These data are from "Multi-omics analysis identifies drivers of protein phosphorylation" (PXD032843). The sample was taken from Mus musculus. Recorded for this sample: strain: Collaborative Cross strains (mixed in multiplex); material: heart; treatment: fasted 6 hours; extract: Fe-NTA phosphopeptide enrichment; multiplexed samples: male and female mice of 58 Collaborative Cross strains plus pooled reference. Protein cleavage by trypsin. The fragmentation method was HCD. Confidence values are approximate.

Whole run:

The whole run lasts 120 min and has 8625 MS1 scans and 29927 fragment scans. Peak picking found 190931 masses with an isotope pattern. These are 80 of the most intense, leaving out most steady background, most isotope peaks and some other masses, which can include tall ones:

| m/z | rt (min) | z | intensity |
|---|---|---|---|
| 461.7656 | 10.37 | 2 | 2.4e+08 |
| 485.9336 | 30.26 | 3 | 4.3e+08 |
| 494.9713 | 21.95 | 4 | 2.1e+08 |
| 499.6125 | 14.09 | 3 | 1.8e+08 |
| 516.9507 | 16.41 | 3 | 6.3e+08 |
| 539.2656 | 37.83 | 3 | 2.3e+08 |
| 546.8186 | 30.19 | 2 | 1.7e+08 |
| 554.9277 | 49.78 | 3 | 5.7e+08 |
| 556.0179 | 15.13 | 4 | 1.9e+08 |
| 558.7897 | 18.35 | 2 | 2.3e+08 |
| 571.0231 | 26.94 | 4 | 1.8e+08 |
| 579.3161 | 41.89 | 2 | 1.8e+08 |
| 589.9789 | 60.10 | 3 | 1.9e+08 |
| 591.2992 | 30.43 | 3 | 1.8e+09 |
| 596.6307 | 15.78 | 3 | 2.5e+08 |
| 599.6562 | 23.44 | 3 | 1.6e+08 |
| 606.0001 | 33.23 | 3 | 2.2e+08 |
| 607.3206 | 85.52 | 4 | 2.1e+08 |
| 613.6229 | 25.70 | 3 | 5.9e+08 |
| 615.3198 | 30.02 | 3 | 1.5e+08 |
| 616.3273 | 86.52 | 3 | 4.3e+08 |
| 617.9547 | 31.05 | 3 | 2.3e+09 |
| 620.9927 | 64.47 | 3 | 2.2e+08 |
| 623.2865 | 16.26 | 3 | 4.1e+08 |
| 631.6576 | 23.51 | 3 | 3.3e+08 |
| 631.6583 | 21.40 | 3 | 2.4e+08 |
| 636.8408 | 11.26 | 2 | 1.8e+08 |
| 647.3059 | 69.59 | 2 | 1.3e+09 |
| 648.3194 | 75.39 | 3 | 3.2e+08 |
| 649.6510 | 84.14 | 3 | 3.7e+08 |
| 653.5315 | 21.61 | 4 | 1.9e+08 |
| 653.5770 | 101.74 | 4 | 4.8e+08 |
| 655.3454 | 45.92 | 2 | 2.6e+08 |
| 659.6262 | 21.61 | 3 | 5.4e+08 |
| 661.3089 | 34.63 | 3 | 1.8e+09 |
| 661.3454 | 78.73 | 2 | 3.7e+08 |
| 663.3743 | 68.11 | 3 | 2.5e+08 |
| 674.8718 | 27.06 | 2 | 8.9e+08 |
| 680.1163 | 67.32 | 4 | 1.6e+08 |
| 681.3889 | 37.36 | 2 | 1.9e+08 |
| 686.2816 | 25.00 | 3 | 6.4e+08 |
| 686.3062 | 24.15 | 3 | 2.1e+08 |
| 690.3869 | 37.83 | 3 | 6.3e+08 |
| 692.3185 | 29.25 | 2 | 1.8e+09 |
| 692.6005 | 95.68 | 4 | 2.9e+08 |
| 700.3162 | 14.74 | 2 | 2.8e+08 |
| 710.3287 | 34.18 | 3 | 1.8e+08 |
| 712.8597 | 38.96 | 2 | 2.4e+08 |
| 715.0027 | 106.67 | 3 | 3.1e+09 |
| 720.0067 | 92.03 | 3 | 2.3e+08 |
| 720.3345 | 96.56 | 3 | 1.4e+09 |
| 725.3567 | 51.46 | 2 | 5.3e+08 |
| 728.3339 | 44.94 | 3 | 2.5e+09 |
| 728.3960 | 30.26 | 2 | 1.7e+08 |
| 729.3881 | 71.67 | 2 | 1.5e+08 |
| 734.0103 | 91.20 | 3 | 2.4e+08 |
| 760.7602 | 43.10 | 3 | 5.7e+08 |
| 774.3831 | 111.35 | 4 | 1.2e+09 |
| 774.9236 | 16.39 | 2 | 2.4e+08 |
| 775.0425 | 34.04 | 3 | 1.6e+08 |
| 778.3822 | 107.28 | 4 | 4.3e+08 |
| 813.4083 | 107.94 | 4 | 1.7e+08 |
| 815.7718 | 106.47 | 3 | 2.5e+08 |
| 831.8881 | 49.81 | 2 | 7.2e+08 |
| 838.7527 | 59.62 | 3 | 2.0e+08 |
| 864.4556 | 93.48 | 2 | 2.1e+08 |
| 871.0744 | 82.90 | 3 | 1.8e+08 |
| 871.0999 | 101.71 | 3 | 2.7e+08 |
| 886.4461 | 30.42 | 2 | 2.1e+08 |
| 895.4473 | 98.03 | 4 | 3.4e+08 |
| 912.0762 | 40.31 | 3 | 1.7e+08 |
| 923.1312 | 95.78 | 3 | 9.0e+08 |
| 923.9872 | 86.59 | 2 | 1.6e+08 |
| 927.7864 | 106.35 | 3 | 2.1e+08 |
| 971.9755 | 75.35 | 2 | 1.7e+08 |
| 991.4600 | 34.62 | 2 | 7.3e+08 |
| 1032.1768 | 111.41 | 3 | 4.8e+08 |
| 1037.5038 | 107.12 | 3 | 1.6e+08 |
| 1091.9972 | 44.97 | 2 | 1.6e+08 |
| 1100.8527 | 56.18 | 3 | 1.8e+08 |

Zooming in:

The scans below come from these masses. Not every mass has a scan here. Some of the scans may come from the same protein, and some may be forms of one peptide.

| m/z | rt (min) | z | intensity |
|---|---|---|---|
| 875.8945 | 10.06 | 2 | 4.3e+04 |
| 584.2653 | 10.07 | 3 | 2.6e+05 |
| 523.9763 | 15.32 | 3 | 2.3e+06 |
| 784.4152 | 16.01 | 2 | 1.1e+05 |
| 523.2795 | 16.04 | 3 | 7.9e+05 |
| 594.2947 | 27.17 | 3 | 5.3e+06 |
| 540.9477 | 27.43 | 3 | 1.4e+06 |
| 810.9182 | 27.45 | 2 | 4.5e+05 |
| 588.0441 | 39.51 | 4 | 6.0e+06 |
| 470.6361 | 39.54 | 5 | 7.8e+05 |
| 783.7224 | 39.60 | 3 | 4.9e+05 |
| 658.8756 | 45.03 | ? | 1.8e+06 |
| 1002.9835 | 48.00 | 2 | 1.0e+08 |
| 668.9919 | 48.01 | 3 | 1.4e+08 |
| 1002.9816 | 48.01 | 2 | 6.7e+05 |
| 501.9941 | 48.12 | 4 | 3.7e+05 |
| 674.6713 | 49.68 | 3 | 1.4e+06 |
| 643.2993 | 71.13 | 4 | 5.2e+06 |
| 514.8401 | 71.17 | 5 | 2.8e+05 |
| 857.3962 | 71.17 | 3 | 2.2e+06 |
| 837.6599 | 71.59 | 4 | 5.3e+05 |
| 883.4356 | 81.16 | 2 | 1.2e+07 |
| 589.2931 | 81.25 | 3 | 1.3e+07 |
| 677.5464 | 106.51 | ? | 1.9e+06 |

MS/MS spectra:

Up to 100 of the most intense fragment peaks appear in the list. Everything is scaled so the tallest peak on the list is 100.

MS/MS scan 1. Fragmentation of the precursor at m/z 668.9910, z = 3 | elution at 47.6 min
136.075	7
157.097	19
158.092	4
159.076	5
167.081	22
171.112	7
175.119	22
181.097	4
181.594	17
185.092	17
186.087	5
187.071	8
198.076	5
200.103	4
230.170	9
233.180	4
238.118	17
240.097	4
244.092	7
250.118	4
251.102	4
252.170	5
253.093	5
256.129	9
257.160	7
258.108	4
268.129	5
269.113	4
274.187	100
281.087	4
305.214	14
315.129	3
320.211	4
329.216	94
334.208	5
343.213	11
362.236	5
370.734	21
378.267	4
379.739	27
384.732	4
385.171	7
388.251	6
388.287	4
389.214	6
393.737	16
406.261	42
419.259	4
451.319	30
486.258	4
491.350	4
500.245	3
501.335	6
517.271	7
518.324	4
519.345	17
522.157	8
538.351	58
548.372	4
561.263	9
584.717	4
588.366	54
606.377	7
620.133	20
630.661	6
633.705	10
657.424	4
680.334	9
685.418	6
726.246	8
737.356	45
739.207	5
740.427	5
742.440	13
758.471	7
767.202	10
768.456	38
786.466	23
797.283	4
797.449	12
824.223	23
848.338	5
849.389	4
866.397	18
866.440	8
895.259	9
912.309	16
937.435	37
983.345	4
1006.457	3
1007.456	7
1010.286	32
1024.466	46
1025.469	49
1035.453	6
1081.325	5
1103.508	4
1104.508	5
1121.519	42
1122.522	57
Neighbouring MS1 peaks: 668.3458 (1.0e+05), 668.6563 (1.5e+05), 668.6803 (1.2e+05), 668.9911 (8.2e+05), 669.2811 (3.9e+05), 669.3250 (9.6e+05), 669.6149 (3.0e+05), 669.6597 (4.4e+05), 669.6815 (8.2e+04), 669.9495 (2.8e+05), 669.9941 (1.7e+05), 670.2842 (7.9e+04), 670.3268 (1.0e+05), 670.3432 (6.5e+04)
Peak identities:
| m/z | ion |
|---|---|
| 136.075 | Y immonium |
| 158.092 | y1-17 |
| 175.119 | y1 |
| 238.118 | internal PSA-18 |
| 240.097 | internal AEG-18 |
| 256.129 | internal PSA |
| 257.160 | y2-17 |
| 258.108 | internal AEG |
| 274.187 | y2 |
| 305.214 | tag ion |
| 378.267 | a1 |
| 385.171 | internal PSAE |
| 389.214 | y3 |
| 406.261 | b1 |
| 491.350 | a2 |
| 500.245 | y4-17 |
| 501.335 | b2-18 |
| 517.271 | y4 |
| 519.345 | b2 |
| 561.263 | y10(2+) |
| 588.366 | b3-98 |
| 680.334 | y5 |
| 685.418 | b4-98 |
| 737.356 | y6 |
| 786.466 | b5-98 |
| 866.397 | y7 |
| 866.440 | b5-18 |
| 937.435 | y8 |
| 1006.457 | y9-18 |
| 1024.466 | y9 |
| 1025.469 | y9 M+1 |
| 1103.508 | y10-18 |
| 1104.508 | y10-18 M+1 |
| 1121.519 | y10 |
| 1122.522 | y10 M+1 |
Assignment: (+304.21)-TLS(+79.97)PTPSAEGYQDVR [0.95]
From: Actin-binding LIM protein 1 (Ablim1, Q8K4G5)

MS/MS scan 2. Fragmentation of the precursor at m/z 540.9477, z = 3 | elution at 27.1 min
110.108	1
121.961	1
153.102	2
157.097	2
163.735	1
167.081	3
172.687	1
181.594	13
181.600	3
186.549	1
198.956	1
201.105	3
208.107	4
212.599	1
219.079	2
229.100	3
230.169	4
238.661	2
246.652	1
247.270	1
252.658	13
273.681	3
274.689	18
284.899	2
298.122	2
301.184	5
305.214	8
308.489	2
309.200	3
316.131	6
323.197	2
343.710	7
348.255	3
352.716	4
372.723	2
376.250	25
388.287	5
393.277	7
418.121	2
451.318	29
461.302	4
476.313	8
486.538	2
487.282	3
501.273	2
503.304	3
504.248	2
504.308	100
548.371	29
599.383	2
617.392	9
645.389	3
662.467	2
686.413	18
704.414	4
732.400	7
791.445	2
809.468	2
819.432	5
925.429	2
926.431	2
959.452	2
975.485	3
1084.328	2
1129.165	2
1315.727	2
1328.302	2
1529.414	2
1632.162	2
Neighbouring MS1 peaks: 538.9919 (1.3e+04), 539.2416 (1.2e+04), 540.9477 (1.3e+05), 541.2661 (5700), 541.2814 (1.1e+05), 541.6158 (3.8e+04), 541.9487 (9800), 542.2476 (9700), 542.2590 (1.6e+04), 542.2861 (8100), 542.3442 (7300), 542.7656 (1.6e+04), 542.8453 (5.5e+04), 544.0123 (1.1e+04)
Peak identities:
| m/z | ion |
|---|---|
| 201.105 | internal PM-28 |
| 219.079 | internal MS |
| 229.100 | internal PM |
| 274.689 | y2(2+) |
| 298.122 | internal PMS-18 |
| 305.214 | tag ion |
| 309.200 | y3-98(2+) |
| 316.131 | internal PMS |
| 348.255 | a1 |
| 352.716 | y4-98(2+) |
| 376.250 | b1 |
| 451.318 | y1 |
| 476.313 | a2 |
| 487.282 | b2-17 |
| 504.308 | b2 |
| 548.371 | y2 |
| 617.392 | y3-98 |
| 732.400 | b4 |
| 819.432 | b5 |
| 975.485 | b7-98 |
Assignment: (+304.21)-AQPMSSS(+79.97)PK(+304.21) [0.98]
From: Actin-binding LIM protein 1 (Ablim1, Q8K4G5)

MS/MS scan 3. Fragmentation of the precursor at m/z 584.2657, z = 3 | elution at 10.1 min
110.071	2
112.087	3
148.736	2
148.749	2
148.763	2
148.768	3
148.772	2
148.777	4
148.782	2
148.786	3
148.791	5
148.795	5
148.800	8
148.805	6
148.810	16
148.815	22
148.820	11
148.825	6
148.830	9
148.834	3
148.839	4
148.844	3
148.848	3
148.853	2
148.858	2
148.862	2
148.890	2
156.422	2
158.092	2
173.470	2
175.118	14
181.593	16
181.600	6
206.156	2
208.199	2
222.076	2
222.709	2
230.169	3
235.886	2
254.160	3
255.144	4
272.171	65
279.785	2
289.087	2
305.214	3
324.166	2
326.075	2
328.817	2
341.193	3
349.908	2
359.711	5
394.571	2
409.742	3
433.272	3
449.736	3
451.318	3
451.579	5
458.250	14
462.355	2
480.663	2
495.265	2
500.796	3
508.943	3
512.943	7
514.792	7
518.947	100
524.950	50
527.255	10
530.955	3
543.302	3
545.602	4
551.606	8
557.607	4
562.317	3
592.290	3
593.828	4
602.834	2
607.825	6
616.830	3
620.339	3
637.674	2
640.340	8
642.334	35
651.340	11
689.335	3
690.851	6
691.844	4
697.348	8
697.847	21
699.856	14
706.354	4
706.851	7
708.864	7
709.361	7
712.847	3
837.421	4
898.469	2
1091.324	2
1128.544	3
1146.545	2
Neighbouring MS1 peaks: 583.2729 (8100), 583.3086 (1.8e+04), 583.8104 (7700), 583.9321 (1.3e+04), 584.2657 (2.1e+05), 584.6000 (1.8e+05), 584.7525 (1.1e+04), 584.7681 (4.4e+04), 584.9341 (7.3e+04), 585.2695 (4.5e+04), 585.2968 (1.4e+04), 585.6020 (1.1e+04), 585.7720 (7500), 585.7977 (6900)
Peak identities:
| m/z | ion |
|---|---|
| 112.087 | R-17 immonium |
| 158.092 | y1-17 |
| 175.118 | y1 |
| 254.160 | y2-18 |
| 255.144 | y2-17 |
| 272.171 | y2 |
| 305.214 | tag ion |
| 341.193 | y3-98 |
| 359.711 | b3(2+) |
| 433.272 | b1 |
| 458.250 | b5-98(2+) |
| 514.792 | b6-98(2+) |
| 527.255 | y5-98 |
| 543.302 | b7-98(2+) |
| 551.606 | prec-98(3+) |
| 562.317 | b2 |
| 592.290 | b7(2+) |
| 607.825 | b8-98(2+) |
| 640.340 | y6-98 |
Assignment: (+304.21)-QERQS(+79.97)LGES(+79.97)PR [0.99]
From: Actin-binding LIM protein 1 (Ablim1, Q8K4G5)

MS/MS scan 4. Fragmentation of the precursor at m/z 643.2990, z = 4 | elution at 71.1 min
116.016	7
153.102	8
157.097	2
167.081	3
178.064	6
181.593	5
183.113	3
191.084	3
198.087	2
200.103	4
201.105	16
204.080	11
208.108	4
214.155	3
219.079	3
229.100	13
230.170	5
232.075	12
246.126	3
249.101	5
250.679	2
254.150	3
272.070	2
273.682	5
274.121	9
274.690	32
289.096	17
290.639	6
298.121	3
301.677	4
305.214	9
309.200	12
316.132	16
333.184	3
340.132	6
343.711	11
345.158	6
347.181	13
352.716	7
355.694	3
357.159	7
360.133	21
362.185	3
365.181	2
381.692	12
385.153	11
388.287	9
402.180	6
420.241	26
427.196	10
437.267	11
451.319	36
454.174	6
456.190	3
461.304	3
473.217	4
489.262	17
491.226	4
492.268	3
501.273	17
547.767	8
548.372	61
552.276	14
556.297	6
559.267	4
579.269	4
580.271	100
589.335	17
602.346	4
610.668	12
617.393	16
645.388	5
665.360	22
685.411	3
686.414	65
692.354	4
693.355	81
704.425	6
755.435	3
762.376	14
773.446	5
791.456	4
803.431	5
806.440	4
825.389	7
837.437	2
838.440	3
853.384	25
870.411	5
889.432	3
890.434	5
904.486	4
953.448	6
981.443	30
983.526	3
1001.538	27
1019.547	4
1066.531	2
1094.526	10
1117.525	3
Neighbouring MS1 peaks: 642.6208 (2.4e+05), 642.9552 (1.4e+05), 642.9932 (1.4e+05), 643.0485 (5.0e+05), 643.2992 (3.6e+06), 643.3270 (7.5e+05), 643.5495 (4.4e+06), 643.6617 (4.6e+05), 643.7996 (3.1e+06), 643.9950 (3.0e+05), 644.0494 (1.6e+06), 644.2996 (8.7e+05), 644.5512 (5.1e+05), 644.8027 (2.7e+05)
Against scan 2, this peptide measures about 949.35 Da heavier. Shared peaks include that scan's y1, y2 and y2(2+).
Peak identities:
| m/z | ion |
|---|---|
| 191.084 | internal MS-28 |
| 200.103 | internal AQ |
| 201.105 | internal PM-28 |
| 204.080 | internal C(+57.02)A-28 |
| 219.079 | internal MS |
| 229.100 | internal PM |
| 232.075 | internal C(+57.02)A |
| 246.126 | internal C(+57.02)L-28 |
| 274.121 | internal C(+57.02)L |
| 274.690 | y2(2+) |
| 289.096 | internal C(+57.02)Q |
| 298.121 | internal PMS-18 |
| 305.214 | tag ion |
| 309.200 | y3-98(2+) |
| 316.132 | internal PMS |
| 345.158 | internal LC(+57.02)A |
| 352.716 | y4-98(2+) |
| 357.159 | internal QPM |
| 360.133 | internal C(+57.02)AQ |
| 402.180 | internal LC(+57.02)Q |
| 420.241 | b1 |
| 451.319 | y1 |
| 473.217 | internal QLC(+57.02)A |
| 548.372 | y2 |
| 552.276 | a2 |
| 559.267 | y7(2+) |
| 580.271 | b2 |
| 617.393 | y3-98 |
| 665.360 | a3 |
| 693.355 | b3 |
| 704.425 | y4-98 |
| 791.456 | y5-98 |
| 825.389 | a4 |
| 853.384 | b4 |
| 889.432 | y5 |
| 890.434 | y13-98(2+) |
| 953.448 | a5 |
| 981.443 | b5 |
| 1019.547 | y7-98 |
| 1066.531 | a6 |
| 1094.526 | b6 |
| 1117.525 | y7 |
Assignment: (+304.21)-DC(+57.02)LC(+57.02)QLC(+57.02)AQPMSSS(+79.97)PK(+304.21) [0.99]
From: Actin-binding LIM protein 1 (Ablim1, Q8K4G5)

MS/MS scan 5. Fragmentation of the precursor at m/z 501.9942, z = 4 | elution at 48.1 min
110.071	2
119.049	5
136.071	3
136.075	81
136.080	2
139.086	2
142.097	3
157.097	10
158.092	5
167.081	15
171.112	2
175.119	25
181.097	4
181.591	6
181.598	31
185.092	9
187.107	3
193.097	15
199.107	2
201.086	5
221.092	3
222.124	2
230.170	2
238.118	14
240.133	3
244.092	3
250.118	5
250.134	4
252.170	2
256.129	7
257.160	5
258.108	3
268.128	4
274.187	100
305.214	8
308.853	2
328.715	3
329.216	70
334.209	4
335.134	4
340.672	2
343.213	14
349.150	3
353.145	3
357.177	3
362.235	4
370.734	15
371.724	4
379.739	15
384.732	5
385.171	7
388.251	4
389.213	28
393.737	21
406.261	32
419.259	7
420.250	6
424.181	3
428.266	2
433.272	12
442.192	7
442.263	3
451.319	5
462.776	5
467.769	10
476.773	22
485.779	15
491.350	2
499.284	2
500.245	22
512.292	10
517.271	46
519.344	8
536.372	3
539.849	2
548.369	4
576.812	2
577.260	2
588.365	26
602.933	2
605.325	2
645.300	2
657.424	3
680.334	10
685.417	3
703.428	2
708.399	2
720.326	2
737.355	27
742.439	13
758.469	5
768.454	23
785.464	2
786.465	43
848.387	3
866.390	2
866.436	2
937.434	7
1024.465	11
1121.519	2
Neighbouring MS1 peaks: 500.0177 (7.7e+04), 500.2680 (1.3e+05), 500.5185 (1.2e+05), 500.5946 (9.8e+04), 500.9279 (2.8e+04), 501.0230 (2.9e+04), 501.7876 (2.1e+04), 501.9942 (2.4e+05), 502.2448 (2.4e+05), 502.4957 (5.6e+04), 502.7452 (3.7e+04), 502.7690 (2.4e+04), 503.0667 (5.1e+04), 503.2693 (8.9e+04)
Same neutral mass as scan 1, at another charge. Recurring here: that scan's y3, y4, y5, y6, y7, y8, y9 and y10.
Peak identities:
| m/z | ion |
|---|---|
| 136.075 | Y immonium |
| 157.097 | internal PS-28 |
| 158.092 | y1-17 |
| 167.081 | internal PS-18 |
| 171.112 | internal PT-28 |
| 175.119 | y1 |
| 181.097 | internal PT-18 |
| 185.092 | internal PS |
| 193.097 | internal GY-28 |
| 199.107 | internal PT |
| 201.086 | internal AE |
| 221.092 | internal GY |
| 238.118 | internal PSA-18 |
| 244.092 | internal QD |
| 250.134 | y4-18(2+) |
| 256.129 | internal PSA |
| 257.160 | y2-17 |
| 258.108 | internal AEG |
| 274.187 | y2 |
| 305.214 | tag ion |
| 340.672 | y5(2+) |
| 349.150 | internal GYQ |
| 357.177 | internal TPSA |
| 385.171 | internal PSAE |
| 389.213 | y3 |
| 406.261 | b1 |
| 442.192 | internal PSAEG |
| 491.350 | a2 |
| 500.245 | y4-17 |
| 517.271 | y4 |
| 519.344 | b2 |
| 588.365 | b3-98 |
| 680.334 | y5 |
| 685.417 | b4-98 |
| 720.326 | y6-17 |
| 737.355 | y6 |
| 786.465 | b5-98 |
| 848.387 | y7-18 |
| 866.390 | y7 |
| 866.436 | b5-18 |
| 937.434 | y8 |
| 1024.465 | y9 |
| 1121.519 | y10 |
Assignment: (+304.21)-TLS(+79.97)PTPSAEGYQDVR [0.95]
From: Actin-binding LIM protein 1 (Ablim1, Q8K4G5)

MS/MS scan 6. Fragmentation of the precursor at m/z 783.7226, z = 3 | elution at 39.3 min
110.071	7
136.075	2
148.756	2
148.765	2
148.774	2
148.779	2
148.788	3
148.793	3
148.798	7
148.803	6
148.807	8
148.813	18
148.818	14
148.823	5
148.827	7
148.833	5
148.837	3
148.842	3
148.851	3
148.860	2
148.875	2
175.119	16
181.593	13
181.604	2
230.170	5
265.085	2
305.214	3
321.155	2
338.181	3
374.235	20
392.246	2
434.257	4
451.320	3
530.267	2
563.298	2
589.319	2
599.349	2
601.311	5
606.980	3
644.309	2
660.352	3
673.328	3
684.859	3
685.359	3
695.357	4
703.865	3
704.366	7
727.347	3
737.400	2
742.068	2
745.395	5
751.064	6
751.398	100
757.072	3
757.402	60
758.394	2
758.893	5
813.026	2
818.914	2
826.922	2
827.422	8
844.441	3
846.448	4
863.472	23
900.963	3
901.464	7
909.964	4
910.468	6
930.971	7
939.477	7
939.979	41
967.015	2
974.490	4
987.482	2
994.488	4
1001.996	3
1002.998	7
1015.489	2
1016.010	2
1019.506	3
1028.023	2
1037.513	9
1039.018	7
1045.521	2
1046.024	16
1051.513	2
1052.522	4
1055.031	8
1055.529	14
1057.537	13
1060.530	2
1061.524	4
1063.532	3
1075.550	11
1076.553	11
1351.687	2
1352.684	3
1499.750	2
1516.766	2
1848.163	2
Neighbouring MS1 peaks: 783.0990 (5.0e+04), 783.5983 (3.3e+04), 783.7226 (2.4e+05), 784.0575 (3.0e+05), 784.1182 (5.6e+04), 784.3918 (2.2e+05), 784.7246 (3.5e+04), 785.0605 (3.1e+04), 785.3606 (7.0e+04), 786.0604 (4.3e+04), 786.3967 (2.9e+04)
Peak identities:
| m/z | ion |
|---|---|
| 110.071 | H immonium |
| 136.075 | Y immonium |
| 175.119 | y1 |
| 305.214 | tag ion |
| 321.155 | y2-17 |
| 338.181 | y2 |
| 599.349 | b3-98 |
| 684.859 | y11(2+) |
| 685.359 | y11(2+) M+1 |
| 751.064 | prec-98(3+) |
| 758.394 | y12(2+) |
| 758.893 | b10-98(2+) |
| 826.922 | y13(2+) |
| 846.448 | y7-17 |
| 863.472 | y7 |
| 900.963 | b13-98(2+) |
| 930.971 | y15-17(2+) |
| 939.477 | y15(2+) |
| 1057.537 | y9-18 |
| 1075.550 | y9 |
| 1076.553 | y9 M+1 |
| 1351.687 | y11-17 |
| 1352.684 | y11-17 M+1 |
| 1516.766 | b10-98 |
Assignment: (+304.21)-S(+79.97)PQHFHRPDQGINIYR [0.99]
From: a variant or close relative of Actin-binding LIM protein 1 (Ablim1, Q8K4G5)

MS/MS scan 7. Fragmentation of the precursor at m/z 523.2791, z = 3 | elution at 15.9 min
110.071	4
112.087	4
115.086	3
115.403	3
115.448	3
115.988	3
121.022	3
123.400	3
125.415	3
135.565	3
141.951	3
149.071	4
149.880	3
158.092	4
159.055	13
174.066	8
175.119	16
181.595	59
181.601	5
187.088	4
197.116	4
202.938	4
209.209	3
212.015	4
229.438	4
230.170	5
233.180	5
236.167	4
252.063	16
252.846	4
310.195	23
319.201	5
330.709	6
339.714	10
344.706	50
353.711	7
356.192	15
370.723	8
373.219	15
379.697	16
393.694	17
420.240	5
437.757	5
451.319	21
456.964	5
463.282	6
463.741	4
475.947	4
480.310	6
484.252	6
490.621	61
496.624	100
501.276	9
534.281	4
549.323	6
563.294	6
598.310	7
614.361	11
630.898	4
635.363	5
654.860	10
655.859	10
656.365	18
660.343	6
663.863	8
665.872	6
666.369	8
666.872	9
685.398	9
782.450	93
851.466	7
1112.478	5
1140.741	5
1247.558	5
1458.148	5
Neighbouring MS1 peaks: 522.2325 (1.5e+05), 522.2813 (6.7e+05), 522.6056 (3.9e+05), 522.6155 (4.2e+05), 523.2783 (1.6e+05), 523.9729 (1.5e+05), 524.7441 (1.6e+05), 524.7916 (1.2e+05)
Peak identities:
| m/z | ion |
|---|---|
| 112.087 | R-17 immonium |
| 158.092 | y1-17 |
| 175.119 | y1 |
| 310.195 | b3(2+) |
| 344.706 | b4-98(2+) |
| 356.192 | y3-17 |
| 373.219 | y3 |
| 393.694 | b4(2+) |
| 463.282 | b2 |
| 484.252 | y4-17 |
| 490.621 | prec-98(3+) |
| 501.276 | y4 |
| 534.281 | b7(2+) |
| 549.323 | b8-98(2+) |
| 598.310 | b8(2+) |
| 614.361 | y5 |
| 685.398 | y6 |
| 782.450 | y7 |
| 851.466 | y8-98 |
Assignment: (+304.21)-TGRS(+79.97)PALQPTR [0.99]
From: a variant or close relative of Actin-binding LIM protein 1 (Ablim1, Q8K4G5)

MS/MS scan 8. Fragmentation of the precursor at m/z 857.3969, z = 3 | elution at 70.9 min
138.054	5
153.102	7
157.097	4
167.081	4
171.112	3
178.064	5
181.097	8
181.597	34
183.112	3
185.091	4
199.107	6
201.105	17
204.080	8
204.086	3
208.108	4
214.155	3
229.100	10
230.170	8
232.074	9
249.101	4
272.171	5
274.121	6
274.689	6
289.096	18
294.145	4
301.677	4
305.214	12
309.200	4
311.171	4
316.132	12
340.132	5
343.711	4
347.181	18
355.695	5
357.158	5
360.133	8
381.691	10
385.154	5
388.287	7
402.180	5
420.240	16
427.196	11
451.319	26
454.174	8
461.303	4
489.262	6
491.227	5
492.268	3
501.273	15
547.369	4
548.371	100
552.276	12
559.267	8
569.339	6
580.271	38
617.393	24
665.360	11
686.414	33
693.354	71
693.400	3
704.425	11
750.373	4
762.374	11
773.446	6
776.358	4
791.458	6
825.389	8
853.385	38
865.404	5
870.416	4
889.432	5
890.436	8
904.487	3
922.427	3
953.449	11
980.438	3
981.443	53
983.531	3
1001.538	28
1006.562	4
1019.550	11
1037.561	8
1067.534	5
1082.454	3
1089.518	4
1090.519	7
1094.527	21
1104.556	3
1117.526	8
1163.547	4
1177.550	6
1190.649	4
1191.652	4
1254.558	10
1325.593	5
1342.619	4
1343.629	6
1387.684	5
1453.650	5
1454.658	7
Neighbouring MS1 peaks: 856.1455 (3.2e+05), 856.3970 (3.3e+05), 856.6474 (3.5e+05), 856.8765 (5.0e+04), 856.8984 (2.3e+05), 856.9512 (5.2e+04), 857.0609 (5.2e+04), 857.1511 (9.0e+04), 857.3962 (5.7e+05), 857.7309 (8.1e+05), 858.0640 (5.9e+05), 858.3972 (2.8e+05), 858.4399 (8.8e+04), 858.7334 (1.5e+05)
The same neutral mass as scan 4, at another charge and at about the same time. Recurring here: scan 4's b5, b6, y1, y2, y2(2+), y5, y7 and y7(2+).
Peak identities:
| m/z | ion |
|---|---|
| 201.105 | internal PM-28 |
| 204.080 | internal C(+57.02)A-28 |
| 229.100 | internal PM |
| 232.074 | internal C(+57.02)A |
| 274.121 | internal C(+57.02)L |
| 274.689 | y2(2+) |
| 289.096 | internal C(+57.02)Q |
| 305.214 | tag ion |
| 309.200 | y3-98(2+) |
| 316.132 | internal PMS |
| 357.158 | internal QPM |
| 360.133 | internal C(+57.02)AQ |
| 402.180 | internal LC(+57.02)Q |
| 420.240 | b1 |
| 451.319 | y1 |
| 548.371 | y2 |
| 552.276 | a2 |
| 559.267 | y7(2+) |
| 580.271 | b2 |
| 617.393 | y3-98 |
| 665.360 | a3 |
| 693.354 | b3 |
| 704.425 | y4-98 |
| 791.458 | y5-98 |
| 825.389 | a4 |
| 853.385 | b4 |
| 889.432 | y5 |
| 890.436 | y13-98(2+) |
| 953.449 | a5 |
| 981.443 | b5 |
| 1019.550 | y7-98 |
| 1094.527 | b6 |
| 1117.526 | y7 |
| 1254.558 | b7 |
| 1325.593 | b8 |
| 1453.650 | b9 |
| 1454.658 | b9 M+1 |
Assignment: (+304.21)-DC(+57.02)LC(+57.02)QLC(+57.02)AQPMSSS(+79.97)PK(+304.21) [0.98]
From: Actin-binding LIM protein 1 (Ablim1, Q8K4G5)

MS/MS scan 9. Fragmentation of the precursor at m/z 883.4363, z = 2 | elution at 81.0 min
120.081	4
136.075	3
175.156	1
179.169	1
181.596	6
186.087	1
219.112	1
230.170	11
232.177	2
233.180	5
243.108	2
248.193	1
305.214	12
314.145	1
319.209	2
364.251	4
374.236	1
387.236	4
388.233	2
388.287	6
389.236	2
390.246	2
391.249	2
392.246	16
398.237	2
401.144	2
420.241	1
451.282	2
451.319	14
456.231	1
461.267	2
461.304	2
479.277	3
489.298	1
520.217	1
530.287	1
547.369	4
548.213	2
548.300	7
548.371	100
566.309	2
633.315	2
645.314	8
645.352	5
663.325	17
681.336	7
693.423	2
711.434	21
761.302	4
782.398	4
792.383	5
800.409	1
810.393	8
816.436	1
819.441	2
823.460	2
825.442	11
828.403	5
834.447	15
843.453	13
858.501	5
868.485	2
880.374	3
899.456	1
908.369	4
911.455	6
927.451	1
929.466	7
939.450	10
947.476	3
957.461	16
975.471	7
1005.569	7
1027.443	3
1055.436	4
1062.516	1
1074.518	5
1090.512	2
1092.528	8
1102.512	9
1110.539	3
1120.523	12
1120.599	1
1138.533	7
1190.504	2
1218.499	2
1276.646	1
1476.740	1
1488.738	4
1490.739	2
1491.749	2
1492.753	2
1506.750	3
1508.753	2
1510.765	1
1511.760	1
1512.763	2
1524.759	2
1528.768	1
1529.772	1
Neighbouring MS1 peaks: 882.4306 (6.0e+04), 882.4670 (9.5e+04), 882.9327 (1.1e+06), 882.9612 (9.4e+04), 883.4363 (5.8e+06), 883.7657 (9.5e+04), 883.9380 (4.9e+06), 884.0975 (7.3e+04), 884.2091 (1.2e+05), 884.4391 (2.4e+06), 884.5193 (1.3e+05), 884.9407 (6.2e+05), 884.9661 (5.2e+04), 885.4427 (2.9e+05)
Peak identities:
| m/z | ion |
|---|---|
| 120.081 | F immonium |
| 136.075 | Y immonium |
| 305.214 | tag ion |
| 364.251 | a1 |
| 392.246 | b1 |
| 451.282 | a2 |
| 451.319 | y1 |
| 461.267 | b2-18 |
| 479.277 | b2 |
| 548.300 | b3-98 |
| 548.371 | y2 |
| 663.325 | b4-98 |
| 693.423 | y3-18 |
| 711.434 | y3 |
| 761.302 | b4 |
| 810.393 | b5-98 |
| 834.447 | prec-98(2+) |
| 858.501 | y4 |
| 880.374 | a5 |
| 908.369 | b5 |
| 957.461 | b6-98 |
| 1005.569 | y5 |
| 1027.443 | a6 |
| 1055.436 | b6 |
| 1120.523 | b7-98 |
| 1120.599 | y6 |
| 1190.504 | a7 |
| 1218.499 | b7 |
| 1276.646 | y8-98 |
Assignment: (+304.21)-SSS(+79.97)DFFYPK(+304.21) [0.95]
From: Actin-binding LIM protein 1 (Ablim1, Q8K4G5)

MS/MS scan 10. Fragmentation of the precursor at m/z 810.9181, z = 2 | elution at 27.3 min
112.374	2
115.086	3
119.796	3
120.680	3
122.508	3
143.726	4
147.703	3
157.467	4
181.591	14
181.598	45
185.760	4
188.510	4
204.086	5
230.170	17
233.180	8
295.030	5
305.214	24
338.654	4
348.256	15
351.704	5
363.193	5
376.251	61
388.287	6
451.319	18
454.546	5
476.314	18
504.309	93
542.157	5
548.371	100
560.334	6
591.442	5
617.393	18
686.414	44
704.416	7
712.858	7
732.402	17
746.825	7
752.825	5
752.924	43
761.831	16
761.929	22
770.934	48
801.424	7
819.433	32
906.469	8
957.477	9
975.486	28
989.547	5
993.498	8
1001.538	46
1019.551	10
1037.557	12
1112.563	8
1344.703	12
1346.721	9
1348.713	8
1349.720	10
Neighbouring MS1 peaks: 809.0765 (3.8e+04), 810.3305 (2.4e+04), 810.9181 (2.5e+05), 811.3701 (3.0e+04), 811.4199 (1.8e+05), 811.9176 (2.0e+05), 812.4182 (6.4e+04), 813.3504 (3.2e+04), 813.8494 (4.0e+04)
Same neutral mass as scan 2, at another charge and at about the same time. Recurring here: scan 2's b1, b2, b4, b5, y1 and y2.
Peak identities:
| m/z | ion |
|---|---|
| 305.214 | tag ion |
| 348.256 | a1 |
| 376.251 | b1 |
| 451.319 | y1 |
| 476.314 | a2 |
| 504.309 | b2 |
| 548.371 | y2 |
| 617.393 | y3-98 |
| 732.402 | b4 |
| 761.929 | prec-98(2+) |
| 801.424 | b5-18 |
| 819.433 | b5 |
| 906.469 | b6 |
| 975.486 | b7-98 |
| 1019.551 | y7-98 |
Assignment: (+304.21)-AQPMSSS(+79.97)PK(+304.21) [0.99]
From: Actin-binding LIM protein 1 (Ablim1, Q8K4G5)

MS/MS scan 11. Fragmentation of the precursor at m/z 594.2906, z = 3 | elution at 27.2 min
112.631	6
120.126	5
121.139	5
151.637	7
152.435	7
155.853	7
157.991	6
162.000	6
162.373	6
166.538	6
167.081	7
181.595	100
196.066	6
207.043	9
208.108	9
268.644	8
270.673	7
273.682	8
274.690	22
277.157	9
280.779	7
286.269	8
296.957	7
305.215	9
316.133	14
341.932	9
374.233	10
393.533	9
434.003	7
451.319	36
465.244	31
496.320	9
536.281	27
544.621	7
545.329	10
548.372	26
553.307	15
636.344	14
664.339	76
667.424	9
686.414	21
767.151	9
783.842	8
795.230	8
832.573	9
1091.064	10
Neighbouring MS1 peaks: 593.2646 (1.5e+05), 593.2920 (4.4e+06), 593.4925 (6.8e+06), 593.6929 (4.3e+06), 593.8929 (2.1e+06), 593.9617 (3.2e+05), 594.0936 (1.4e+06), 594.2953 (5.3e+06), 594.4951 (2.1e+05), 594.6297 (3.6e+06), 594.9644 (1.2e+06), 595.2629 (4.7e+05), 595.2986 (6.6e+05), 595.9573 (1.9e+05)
Relative to scan 10, this peptide measures about 160.03 Da heavier. Shared peaks include scan 10's y1 and y2. Shifted by that mass: that scan's b1 to 536.281 (b2 here), b2 to 664.339 (b3 here).
Peak identities:
| m/z | ion |
|---|---|
| 274.690 | y2(2+) |
| 305.215 | tag ion |
| 316.133 | internal PMS |
| 451.319 | y1 |
| 465.244 | b1 |
| 536.281 | b2 |
| 548.372 | y2 |
| 636.344 | a3 |
| 664.339 | b3 |
Assignment: (+304.21)-C(+57.02)AQPMSSS(+79.97)PK(+304.21) [0.60] or (+304.21)-C(+57.02)AQPMS(+79.97)SSPK(+304.21) [0.20] or (+304.21)-C(+57.02)AQPMSS(+79.97)SPK(+304.21) [0.20]
The peaks do not settle the modification site.
From: Actin-binding LIM protein 1 (Ablim1, Q8K4G5)

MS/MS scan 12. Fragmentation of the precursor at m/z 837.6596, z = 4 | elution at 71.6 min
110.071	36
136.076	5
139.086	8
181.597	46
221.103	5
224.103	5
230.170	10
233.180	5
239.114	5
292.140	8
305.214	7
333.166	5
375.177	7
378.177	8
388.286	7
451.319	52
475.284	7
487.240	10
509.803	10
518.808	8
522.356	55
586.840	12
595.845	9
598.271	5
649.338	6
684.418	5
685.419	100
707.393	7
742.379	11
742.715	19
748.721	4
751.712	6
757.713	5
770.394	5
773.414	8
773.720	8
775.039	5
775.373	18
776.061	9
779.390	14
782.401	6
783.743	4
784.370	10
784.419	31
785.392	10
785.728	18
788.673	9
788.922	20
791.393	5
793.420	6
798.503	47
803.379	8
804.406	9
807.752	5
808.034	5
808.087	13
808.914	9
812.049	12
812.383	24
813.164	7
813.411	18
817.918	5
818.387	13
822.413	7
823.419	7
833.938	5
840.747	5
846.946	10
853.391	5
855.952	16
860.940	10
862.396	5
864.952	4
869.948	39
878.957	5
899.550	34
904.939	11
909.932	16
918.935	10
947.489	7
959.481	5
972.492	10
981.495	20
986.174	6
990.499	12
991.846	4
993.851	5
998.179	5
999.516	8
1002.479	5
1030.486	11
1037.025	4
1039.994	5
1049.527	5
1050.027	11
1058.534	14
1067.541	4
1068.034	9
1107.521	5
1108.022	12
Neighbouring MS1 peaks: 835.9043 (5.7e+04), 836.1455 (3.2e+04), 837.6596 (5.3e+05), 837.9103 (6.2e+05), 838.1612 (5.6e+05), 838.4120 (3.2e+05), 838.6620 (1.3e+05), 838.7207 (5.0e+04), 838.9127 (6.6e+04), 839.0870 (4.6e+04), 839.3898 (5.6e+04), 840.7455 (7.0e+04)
Peak identities:
| m/z | ion |
|---|---|
| 110.071 | H immonium |
| 136.076 | Y immonium |
| 221.103 | internal HT-18 |
| 239.114 | internal HT |
| 292.140 | internal PGH |
| 305.214 | tag ion |
| 451.319 | y1 |
| 475.284 | b2-98 |
| 509.803 | y6-18(2+) |
| 518.808 | y6(2+) |
| 522.356 | y2 |
| 586.840 | y8-18(2+) |
| 595.845 | y8(2+) |
| 649.338 | b9-98(2+) |
| 685.419 | y3 |
| 707.393 | y11-98(2+) |
| 798.503 | y4 |
| 804.406 | y12-17(2+) |
| 813.164 | prec-98(4+) |
| 813.411 | b13-98(2+) |
| 853.391 | b13-18(2+) |
| 862.396 | b13(2+) |
| 869.948 | b14-98(2+) |
| 899.550 | y5 |
| 909.932 | b14-18(2+) |
| 918.935 | b14(2+) |
| 1030.486 | b17-98(2+) |
| 1107.521 | b19-98(2+) |
| 1108.022 | b19-98(2+) M+1 |
Assignment: (+304.21)-TS(+79.97)SESIYSRPGSSIPGS(+79.97)PGHTIYAK(+304.21) [0.45] or (+304.21)-TSS(+79.97)ESIYSRPGSSIPGS(+79.97)PGHTIYAK(+304.21) [0.20] or (+304.21)-T(+79.97)SSESIYSRPGSSIPGS(+79.97)PGHTIYAK(+304.21) [0.15] or (+304.21)-TSSES(+79.97)IYSRPGSSIPGS(+79.97)PGHTIYAK(+304.21) [0.10]
The peaks do not settle the modification site.
From: Actin-binding LIM protein 1 (Ablim1, Q8K4G5)

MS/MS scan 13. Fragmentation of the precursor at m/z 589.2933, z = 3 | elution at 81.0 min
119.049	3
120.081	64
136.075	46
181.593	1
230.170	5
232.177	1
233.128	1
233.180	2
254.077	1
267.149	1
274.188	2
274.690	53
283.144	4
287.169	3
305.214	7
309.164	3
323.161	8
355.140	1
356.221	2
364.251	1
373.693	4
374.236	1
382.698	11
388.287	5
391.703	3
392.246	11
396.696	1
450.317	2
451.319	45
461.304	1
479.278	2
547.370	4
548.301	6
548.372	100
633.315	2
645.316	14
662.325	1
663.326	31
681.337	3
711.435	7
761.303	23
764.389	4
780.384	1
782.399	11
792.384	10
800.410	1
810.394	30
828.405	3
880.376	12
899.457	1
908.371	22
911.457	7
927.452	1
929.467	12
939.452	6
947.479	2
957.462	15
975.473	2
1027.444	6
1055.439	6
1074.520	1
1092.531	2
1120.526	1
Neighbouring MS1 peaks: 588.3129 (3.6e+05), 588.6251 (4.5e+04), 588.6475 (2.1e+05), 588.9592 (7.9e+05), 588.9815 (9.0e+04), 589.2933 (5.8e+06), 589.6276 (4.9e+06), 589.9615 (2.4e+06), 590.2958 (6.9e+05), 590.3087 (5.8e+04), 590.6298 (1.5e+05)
Same neutral mass as scan 9, in a different charge state and at about the same time. Shared peaks include scan 9's b1, b2, b4, b5, b6, y1, y2 and y3.
Peak identities:
| m/z | ion |
|---|---|
| 120.081 | F immonium |
| 136.075 | Y immonium |
| 274.690 | y2(2+) |
| 305.214 | tag ion |
| 356.221 | y3(2+) |
| 364.251 | a1 |
| 392.246 | b1 |
| 451.319 | y1 |
| 479.278 | b2 |
| 548.301 | b3-98 |
| 548.372 | y2 |
| 663.326 | b4-98 |
| 711.435 | y3 |
| 761.303 | b4 |
| 810.394 | b5-98 |
| 880.376 | a5 |
| 908.371 | b5 |
| 957.462 | b6-98 |
| 1027.444 | a6 |
| 1055.439 | b6 |
| 1120.526 | b7-98 |
Assignment: (+304.21)-SSS(+79.97)DFFYPK(+304.21) [0.95]
From: Actin-binding LIM protein 1 (Ablim1, Q8K4G5)

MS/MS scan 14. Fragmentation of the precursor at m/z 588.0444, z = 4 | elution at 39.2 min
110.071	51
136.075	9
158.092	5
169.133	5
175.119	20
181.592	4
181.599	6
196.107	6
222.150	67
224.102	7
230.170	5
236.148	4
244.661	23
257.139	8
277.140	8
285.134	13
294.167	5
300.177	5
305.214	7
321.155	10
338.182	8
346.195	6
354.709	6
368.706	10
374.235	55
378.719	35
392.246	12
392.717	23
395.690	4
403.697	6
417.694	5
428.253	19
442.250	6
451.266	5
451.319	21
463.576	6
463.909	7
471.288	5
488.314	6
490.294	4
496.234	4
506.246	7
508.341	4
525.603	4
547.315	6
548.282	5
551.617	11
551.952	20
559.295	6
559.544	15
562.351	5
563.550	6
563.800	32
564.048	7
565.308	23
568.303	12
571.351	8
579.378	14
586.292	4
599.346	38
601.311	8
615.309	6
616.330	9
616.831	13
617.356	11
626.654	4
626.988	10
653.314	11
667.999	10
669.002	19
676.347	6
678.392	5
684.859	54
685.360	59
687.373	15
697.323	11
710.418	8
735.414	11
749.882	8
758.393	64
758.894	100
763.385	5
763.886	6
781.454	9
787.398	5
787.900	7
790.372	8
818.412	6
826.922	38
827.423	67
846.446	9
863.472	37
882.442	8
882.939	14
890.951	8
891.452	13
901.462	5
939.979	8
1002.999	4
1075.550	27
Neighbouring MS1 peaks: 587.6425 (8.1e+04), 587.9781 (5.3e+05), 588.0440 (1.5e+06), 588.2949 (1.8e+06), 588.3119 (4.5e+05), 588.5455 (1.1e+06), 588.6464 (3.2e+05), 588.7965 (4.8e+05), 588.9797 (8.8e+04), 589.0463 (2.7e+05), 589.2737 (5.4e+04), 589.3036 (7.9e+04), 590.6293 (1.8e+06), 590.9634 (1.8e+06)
The same neutral mass as scan 6, in a different charge state and at about the same time. Recurring here: scan 6's y1, y2, y7, y9, y11(2+), y12(2+) and y13(2+).
Peak identities:
| m/z | ion |
|---|---|
| 110.071 | H immonium |
| 136.075 | Y immonium |
| 158.092 | y1-17 |
| 175.119 | y1 |
| 257.139 | internal HF-28 |
| 285.134 | internal HF |
| 294.167 | internal HR |
| 305.214 | tag ion |
| 321.155 | y2-17 |
| 338.182 | y2 |
| 368.706 | b4-98(2+) |
| 417.694 | b4(2+) |
| 451.266 | y3 |
| 471.288 | b2-98 |
| 496.234 | b9(3+) |
| 506.246 | internal HRPD |
| 548.282 | y4-17 |
| 551.617 | y13(3+) |
| 551.952 | y13(3+) M+1 |
| 563.550 | prec-98(4+) |
| 565.308 | y4 |
| 599.346 | b3-98 |
| 616.330 | y10(2+) |
| 616.831 | y10(2+) M+1 |
| 626.654 | y15(3+) |
| 676.347 | y11-17(2+) |
| 678.392 | y5 |
| 684.859 | y11(2+) |
| 685.360 | y11(2+) M+1 |
| 697.323 | b3 |
| 735.414 | y6 |
| 749.882 | y12-17(2+) |
| 758.393 | y12(2+) |
| 758.894 | b10-98(2+) |
| 787.398 | b11-98(2+) |
| 787.900 | b11-98(2+) M+1 |
| 818.412 | y13-17(2+) |
| 826.922 | y13(2+) |
| 827.423 | y13(2+) M+1 |
| 846.446 | y7-17 |
| 863.472 | y7 |
| 882.442 | y14-17(2+) |
| 882.939 | y14-17(2+) M+1 |
| 890.951 | y14(2+) |
| 891.452 | y14(2+) M+1 |
| 1075.550 | y9 |
Assignment: (+304.21)-S(+79.97)PQHFHRPDQGINIYR [0.99]
From: a variant or close relative of Actin-binding LIM protein 1 (Ablim1, Q8K4G5)

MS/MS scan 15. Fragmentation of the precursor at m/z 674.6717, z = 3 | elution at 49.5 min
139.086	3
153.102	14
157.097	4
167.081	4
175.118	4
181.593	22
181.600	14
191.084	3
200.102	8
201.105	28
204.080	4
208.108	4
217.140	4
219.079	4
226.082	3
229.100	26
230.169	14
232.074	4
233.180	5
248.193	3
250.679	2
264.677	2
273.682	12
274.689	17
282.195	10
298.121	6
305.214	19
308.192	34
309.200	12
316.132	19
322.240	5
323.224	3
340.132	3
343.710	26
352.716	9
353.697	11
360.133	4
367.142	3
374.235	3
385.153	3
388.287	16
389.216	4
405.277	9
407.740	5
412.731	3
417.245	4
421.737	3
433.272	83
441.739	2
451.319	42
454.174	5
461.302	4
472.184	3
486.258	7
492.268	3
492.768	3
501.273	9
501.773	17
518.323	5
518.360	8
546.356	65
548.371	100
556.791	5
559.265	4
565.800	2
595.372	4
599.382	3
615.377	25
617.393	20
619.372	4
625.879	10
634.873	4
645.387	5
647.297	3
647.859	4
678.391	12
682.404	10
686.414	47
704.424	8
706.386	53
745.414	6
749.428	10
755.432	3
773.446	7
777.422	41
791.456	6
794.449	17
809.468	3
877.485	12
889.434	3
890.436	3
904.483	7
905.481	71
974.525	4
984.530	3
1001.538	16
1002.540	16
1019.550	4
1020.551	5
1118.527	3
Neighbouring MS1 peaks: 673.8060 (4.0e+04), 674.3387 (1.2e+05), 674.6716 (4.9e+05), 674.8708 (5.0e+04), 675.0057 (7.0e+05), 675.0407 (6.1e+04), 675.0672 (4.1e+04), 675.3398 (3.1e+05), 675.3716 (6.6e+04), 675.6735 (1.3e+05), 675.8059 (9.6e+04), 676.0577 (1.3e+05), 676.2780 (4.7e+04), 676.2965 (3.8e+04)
Compared with scan 10, this peptide measures about 401.17 Da heavier. Recurring here: that scan's y1 and y2. Moved by the same mass: that scan's b1 to 777.422 (b4 here), b2 to 905.481 (b5 here).
Peak identities:
| m/z | ion |
|---|---|
| 191.084 | internal MS-28 |
| 200.102 | internal AQ |
| 201.105 | internal PM-28 |
| 204.080 | internal C(+57.02)A-28 |
| 219.079 | internal MS |
| 229.100 | internal PM |
| 232.074 | internal C(+57.02)A |
| 274.689 | y2(2+) |
| 298.121 | internal PMS-18 |
| 305.214 | tag ion |
| 309.200 | y3-98(2+) |
| 316.132 | internal PMS |
| 352.716 | y4-98(2+) |
| 360.133 | internal C(+57.02)AQ |
| 405.277 | a1 |
| 433.272 | b1 |
| 451.319 | y1 |
| 518.360 | a2 |
| 546.356 | b2 |
| 548.371 | y2 |
| 559.265 | y7(2+) |
| 617.393 | y3-98 |
| 678.391 | a3 |
| 704.424 | y4-98 |
| 706.386 | b3 |
| 749.428 | a4 |
| 777.422 | b4 |
| 791.456 | y5-98 |
| 877.485 | a5 |
| 889.434 | y5 |
| 890.436 | y5 M+1 |
| 905.481 | b5 |
| 984.530 | b6-18 |
| 1002.540 | b6 |
| 1019.550 | y7-98 |
| 1020.551 | y7-98 M+1 |
Assignment: (+304.21)-QLC(+57.02)AQPMSSS(+79.97)PK(+304.21) [0.98]
From: Actin-binding LIM protein 1 (Ablim1, Q8K4G5)

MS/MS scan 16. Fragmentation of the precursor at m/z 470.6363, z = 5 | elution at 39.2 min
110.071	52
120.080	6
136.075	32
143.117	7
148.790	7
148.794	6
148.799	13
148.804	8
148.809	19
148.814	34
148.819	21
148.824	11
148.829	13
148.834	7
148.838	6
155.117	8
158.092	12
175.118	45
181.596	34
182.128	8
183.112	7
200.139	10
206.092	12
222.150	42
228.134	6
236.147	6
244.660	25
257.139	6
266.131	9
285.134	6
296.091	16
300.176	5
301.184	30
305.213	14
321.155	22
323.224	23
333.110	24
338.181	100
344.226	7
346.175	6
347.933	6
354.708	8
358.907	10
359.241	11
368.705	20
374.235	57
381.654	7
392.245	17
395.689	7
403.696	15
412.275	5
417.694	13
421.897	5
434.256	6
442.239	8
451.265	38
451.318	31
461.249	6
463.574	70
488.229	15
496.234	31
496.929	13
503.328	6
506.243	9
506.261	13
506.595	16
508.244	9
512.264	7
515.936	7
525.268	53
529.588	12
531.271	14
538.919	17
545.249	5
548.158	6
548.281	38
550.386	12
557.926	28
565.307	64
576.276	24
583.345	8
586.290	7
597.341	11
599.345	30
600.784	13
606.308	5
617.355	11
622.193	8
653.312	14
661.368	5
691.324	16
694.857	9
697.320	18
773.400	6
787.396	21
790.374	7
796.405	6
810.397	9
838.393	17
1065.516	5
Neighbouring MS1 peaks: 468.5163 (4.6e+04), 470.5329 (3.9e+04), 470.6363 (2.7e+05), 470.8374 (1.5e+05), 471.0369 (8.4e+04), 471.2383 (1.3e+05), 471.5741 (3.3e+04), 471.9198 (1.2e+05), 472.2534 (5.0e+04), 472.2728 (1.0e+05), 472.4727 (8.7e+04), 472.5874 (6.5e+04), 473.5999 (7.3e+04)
Same neutral mass as scan 14, in a different charge state and at about the same time. The peaks in common include that scan's b3, b4(2+), b9(3+), y1, y2, y3 and y4.
Peak identities:
| m/z | ion |
|---|---|
| 110.071 | H immonium |
| 120.080 | F immonium |
| 136.075 | Y immonium |
| 158.092 | y1-17 |
| 175.118 | y1 |
| 305.213 | tag ion |
| 321.155 | y2-17 |
| 338.181 | y2 |
| 368.705 | b4-98(2+) |
| 417.694 | b4(2+) |
| 442.239 | b5-98(2+) |
| 451.265 | y3 |
| 496.234 | b9(3+) |
| 506.243 | internal HRPD |
| 538.919 | b10(3+) |
| 548.281 | y4-17 |
| 557.926 | b11(3+) |
| 565.307 | y4 |
| 599.345 | b3-98 |
| 661.368 | y5-17 |
| 694.857 | b9-98(2+) |
| 697.320 | b3 |
| 787.396 | b11-98(2+) |
Assignment: (+304.21)-S(+79.97)PQHFHRPDQGINIYR [0.99]
From: a variant or close relative of Actin-binding LIM protein 1 (Ablim1, Q8K4G5)

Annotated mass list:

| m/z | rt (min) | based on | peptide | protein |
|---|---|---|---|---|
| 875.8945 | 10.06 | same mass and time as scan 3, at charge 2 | (+304.21)-QERQS(+79.97)LGES(+79.97)PR | Ablim1 |
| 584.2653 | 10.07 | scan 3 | (+304.21)-QERQS(+79.97)LGES(+79.97)PR | Ablim1 |
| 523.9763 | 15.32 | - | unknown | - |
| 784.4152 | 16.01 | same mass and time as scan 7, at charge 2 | (+304.21)-TGRS(+79.97)PALQPTR | a variant or close relative of Ablim1 |
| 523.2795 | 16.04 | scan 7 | (+304.21)-TGRS(+79.97)PALQPTR | a variant or close relative of Ablim1 |
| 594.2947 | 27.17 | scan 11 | (+304.21)-C(+57.02)AQPMSSS(+79.97)PK(+304.21) (site uncertain) | Ablim1 |
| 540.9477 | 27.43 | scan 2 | (+304.21)-AQPMSSS(+79.97)PK(+304.21) | Ablim1 |
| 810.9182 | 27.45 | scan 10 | (+304.21)-AQPMSSS(+79.97)PK(+304.21) | Ablim1 |
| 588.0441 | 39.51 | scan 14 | (+304.21)-S(+79.97)PQHFHRPDQGINIYR | a variant or close relative of Ablim1 |
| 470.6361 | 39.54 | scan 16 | (+304.21)-S(+79.97)PQHFHRPDQGINIYR | a variant or close relative of Ablim1 |
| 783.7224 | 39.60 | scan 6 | (+304.21)-S(+79.97)PQHFHRPDQGINIYR | a variant or close relative of Ablim1 |
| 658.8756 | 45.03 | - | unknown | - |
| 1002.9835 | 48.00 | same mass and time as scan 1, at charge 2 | (+304.21)-TLS(+79.97)PTPSAEGYQDVR | Ablim1 |
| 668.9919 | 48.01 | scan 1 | (+304.21)-TLS(+79.97)PTPSAEGYQDVR | Ablim1 |
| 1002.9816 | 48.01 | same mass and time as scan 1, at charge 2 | (+304.21)-TLS(+79.97)PTPSAEGYQDVR | Ablim1 |
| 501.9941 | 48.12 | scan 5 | (+304.21)-TLS(+79.97)PTPSAEGYQDVR | Ablim1 |
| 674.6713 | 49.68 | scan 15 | (+304.21)-QLC(+57.02)AQPMSSS(+79.97)PK(+304.21) | Ablim1 |
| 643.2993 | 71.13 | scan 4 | (+304.21)-DC(+57.02)LC(+57.02)QLC(+57.02)AQPMSSS(+79.97)PK(+304.21) | Ablim1 |
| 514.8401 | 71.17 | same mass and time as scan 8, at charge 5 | (+304.21)-DC(+57.02)LC(+57.02)QLC(+57.02)AQPMSSS(+79.97)PK(+304.21) | Ablim1 |
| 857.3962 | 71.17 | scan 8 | (+304.21)-DC(+57.02)LC(+57.02)QLC(+57.02)AQPMSSS(+79.97)PK(+304.21) | Ablim1 |
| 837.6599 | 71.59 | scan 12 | (+304.21)-TS(+79.97)SESIYSRPGSSIPGS(+79.97)PGHTIYAK(+304.21) (site uncertain) | Ablim1 |
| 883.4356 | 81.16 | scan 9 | (+304.21)-SSS(+79.97)DFFYPK(+304.21) | Ablim1 |
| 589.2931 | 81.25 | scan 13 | (+304.21)-SSS(+79.97)DFFYPK(+304.21) | Ablim1 |
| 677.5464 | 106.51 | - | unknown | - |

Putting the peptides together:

- Scans 1, 2, 3, 4, 5, 6, 7, 8, 9, 10, 11, 12, 13, 14, 15 and 16: 10 peptides of Actin-binding LIM protein 1 (Ablim1, Q8K4G5) or of its close relatives.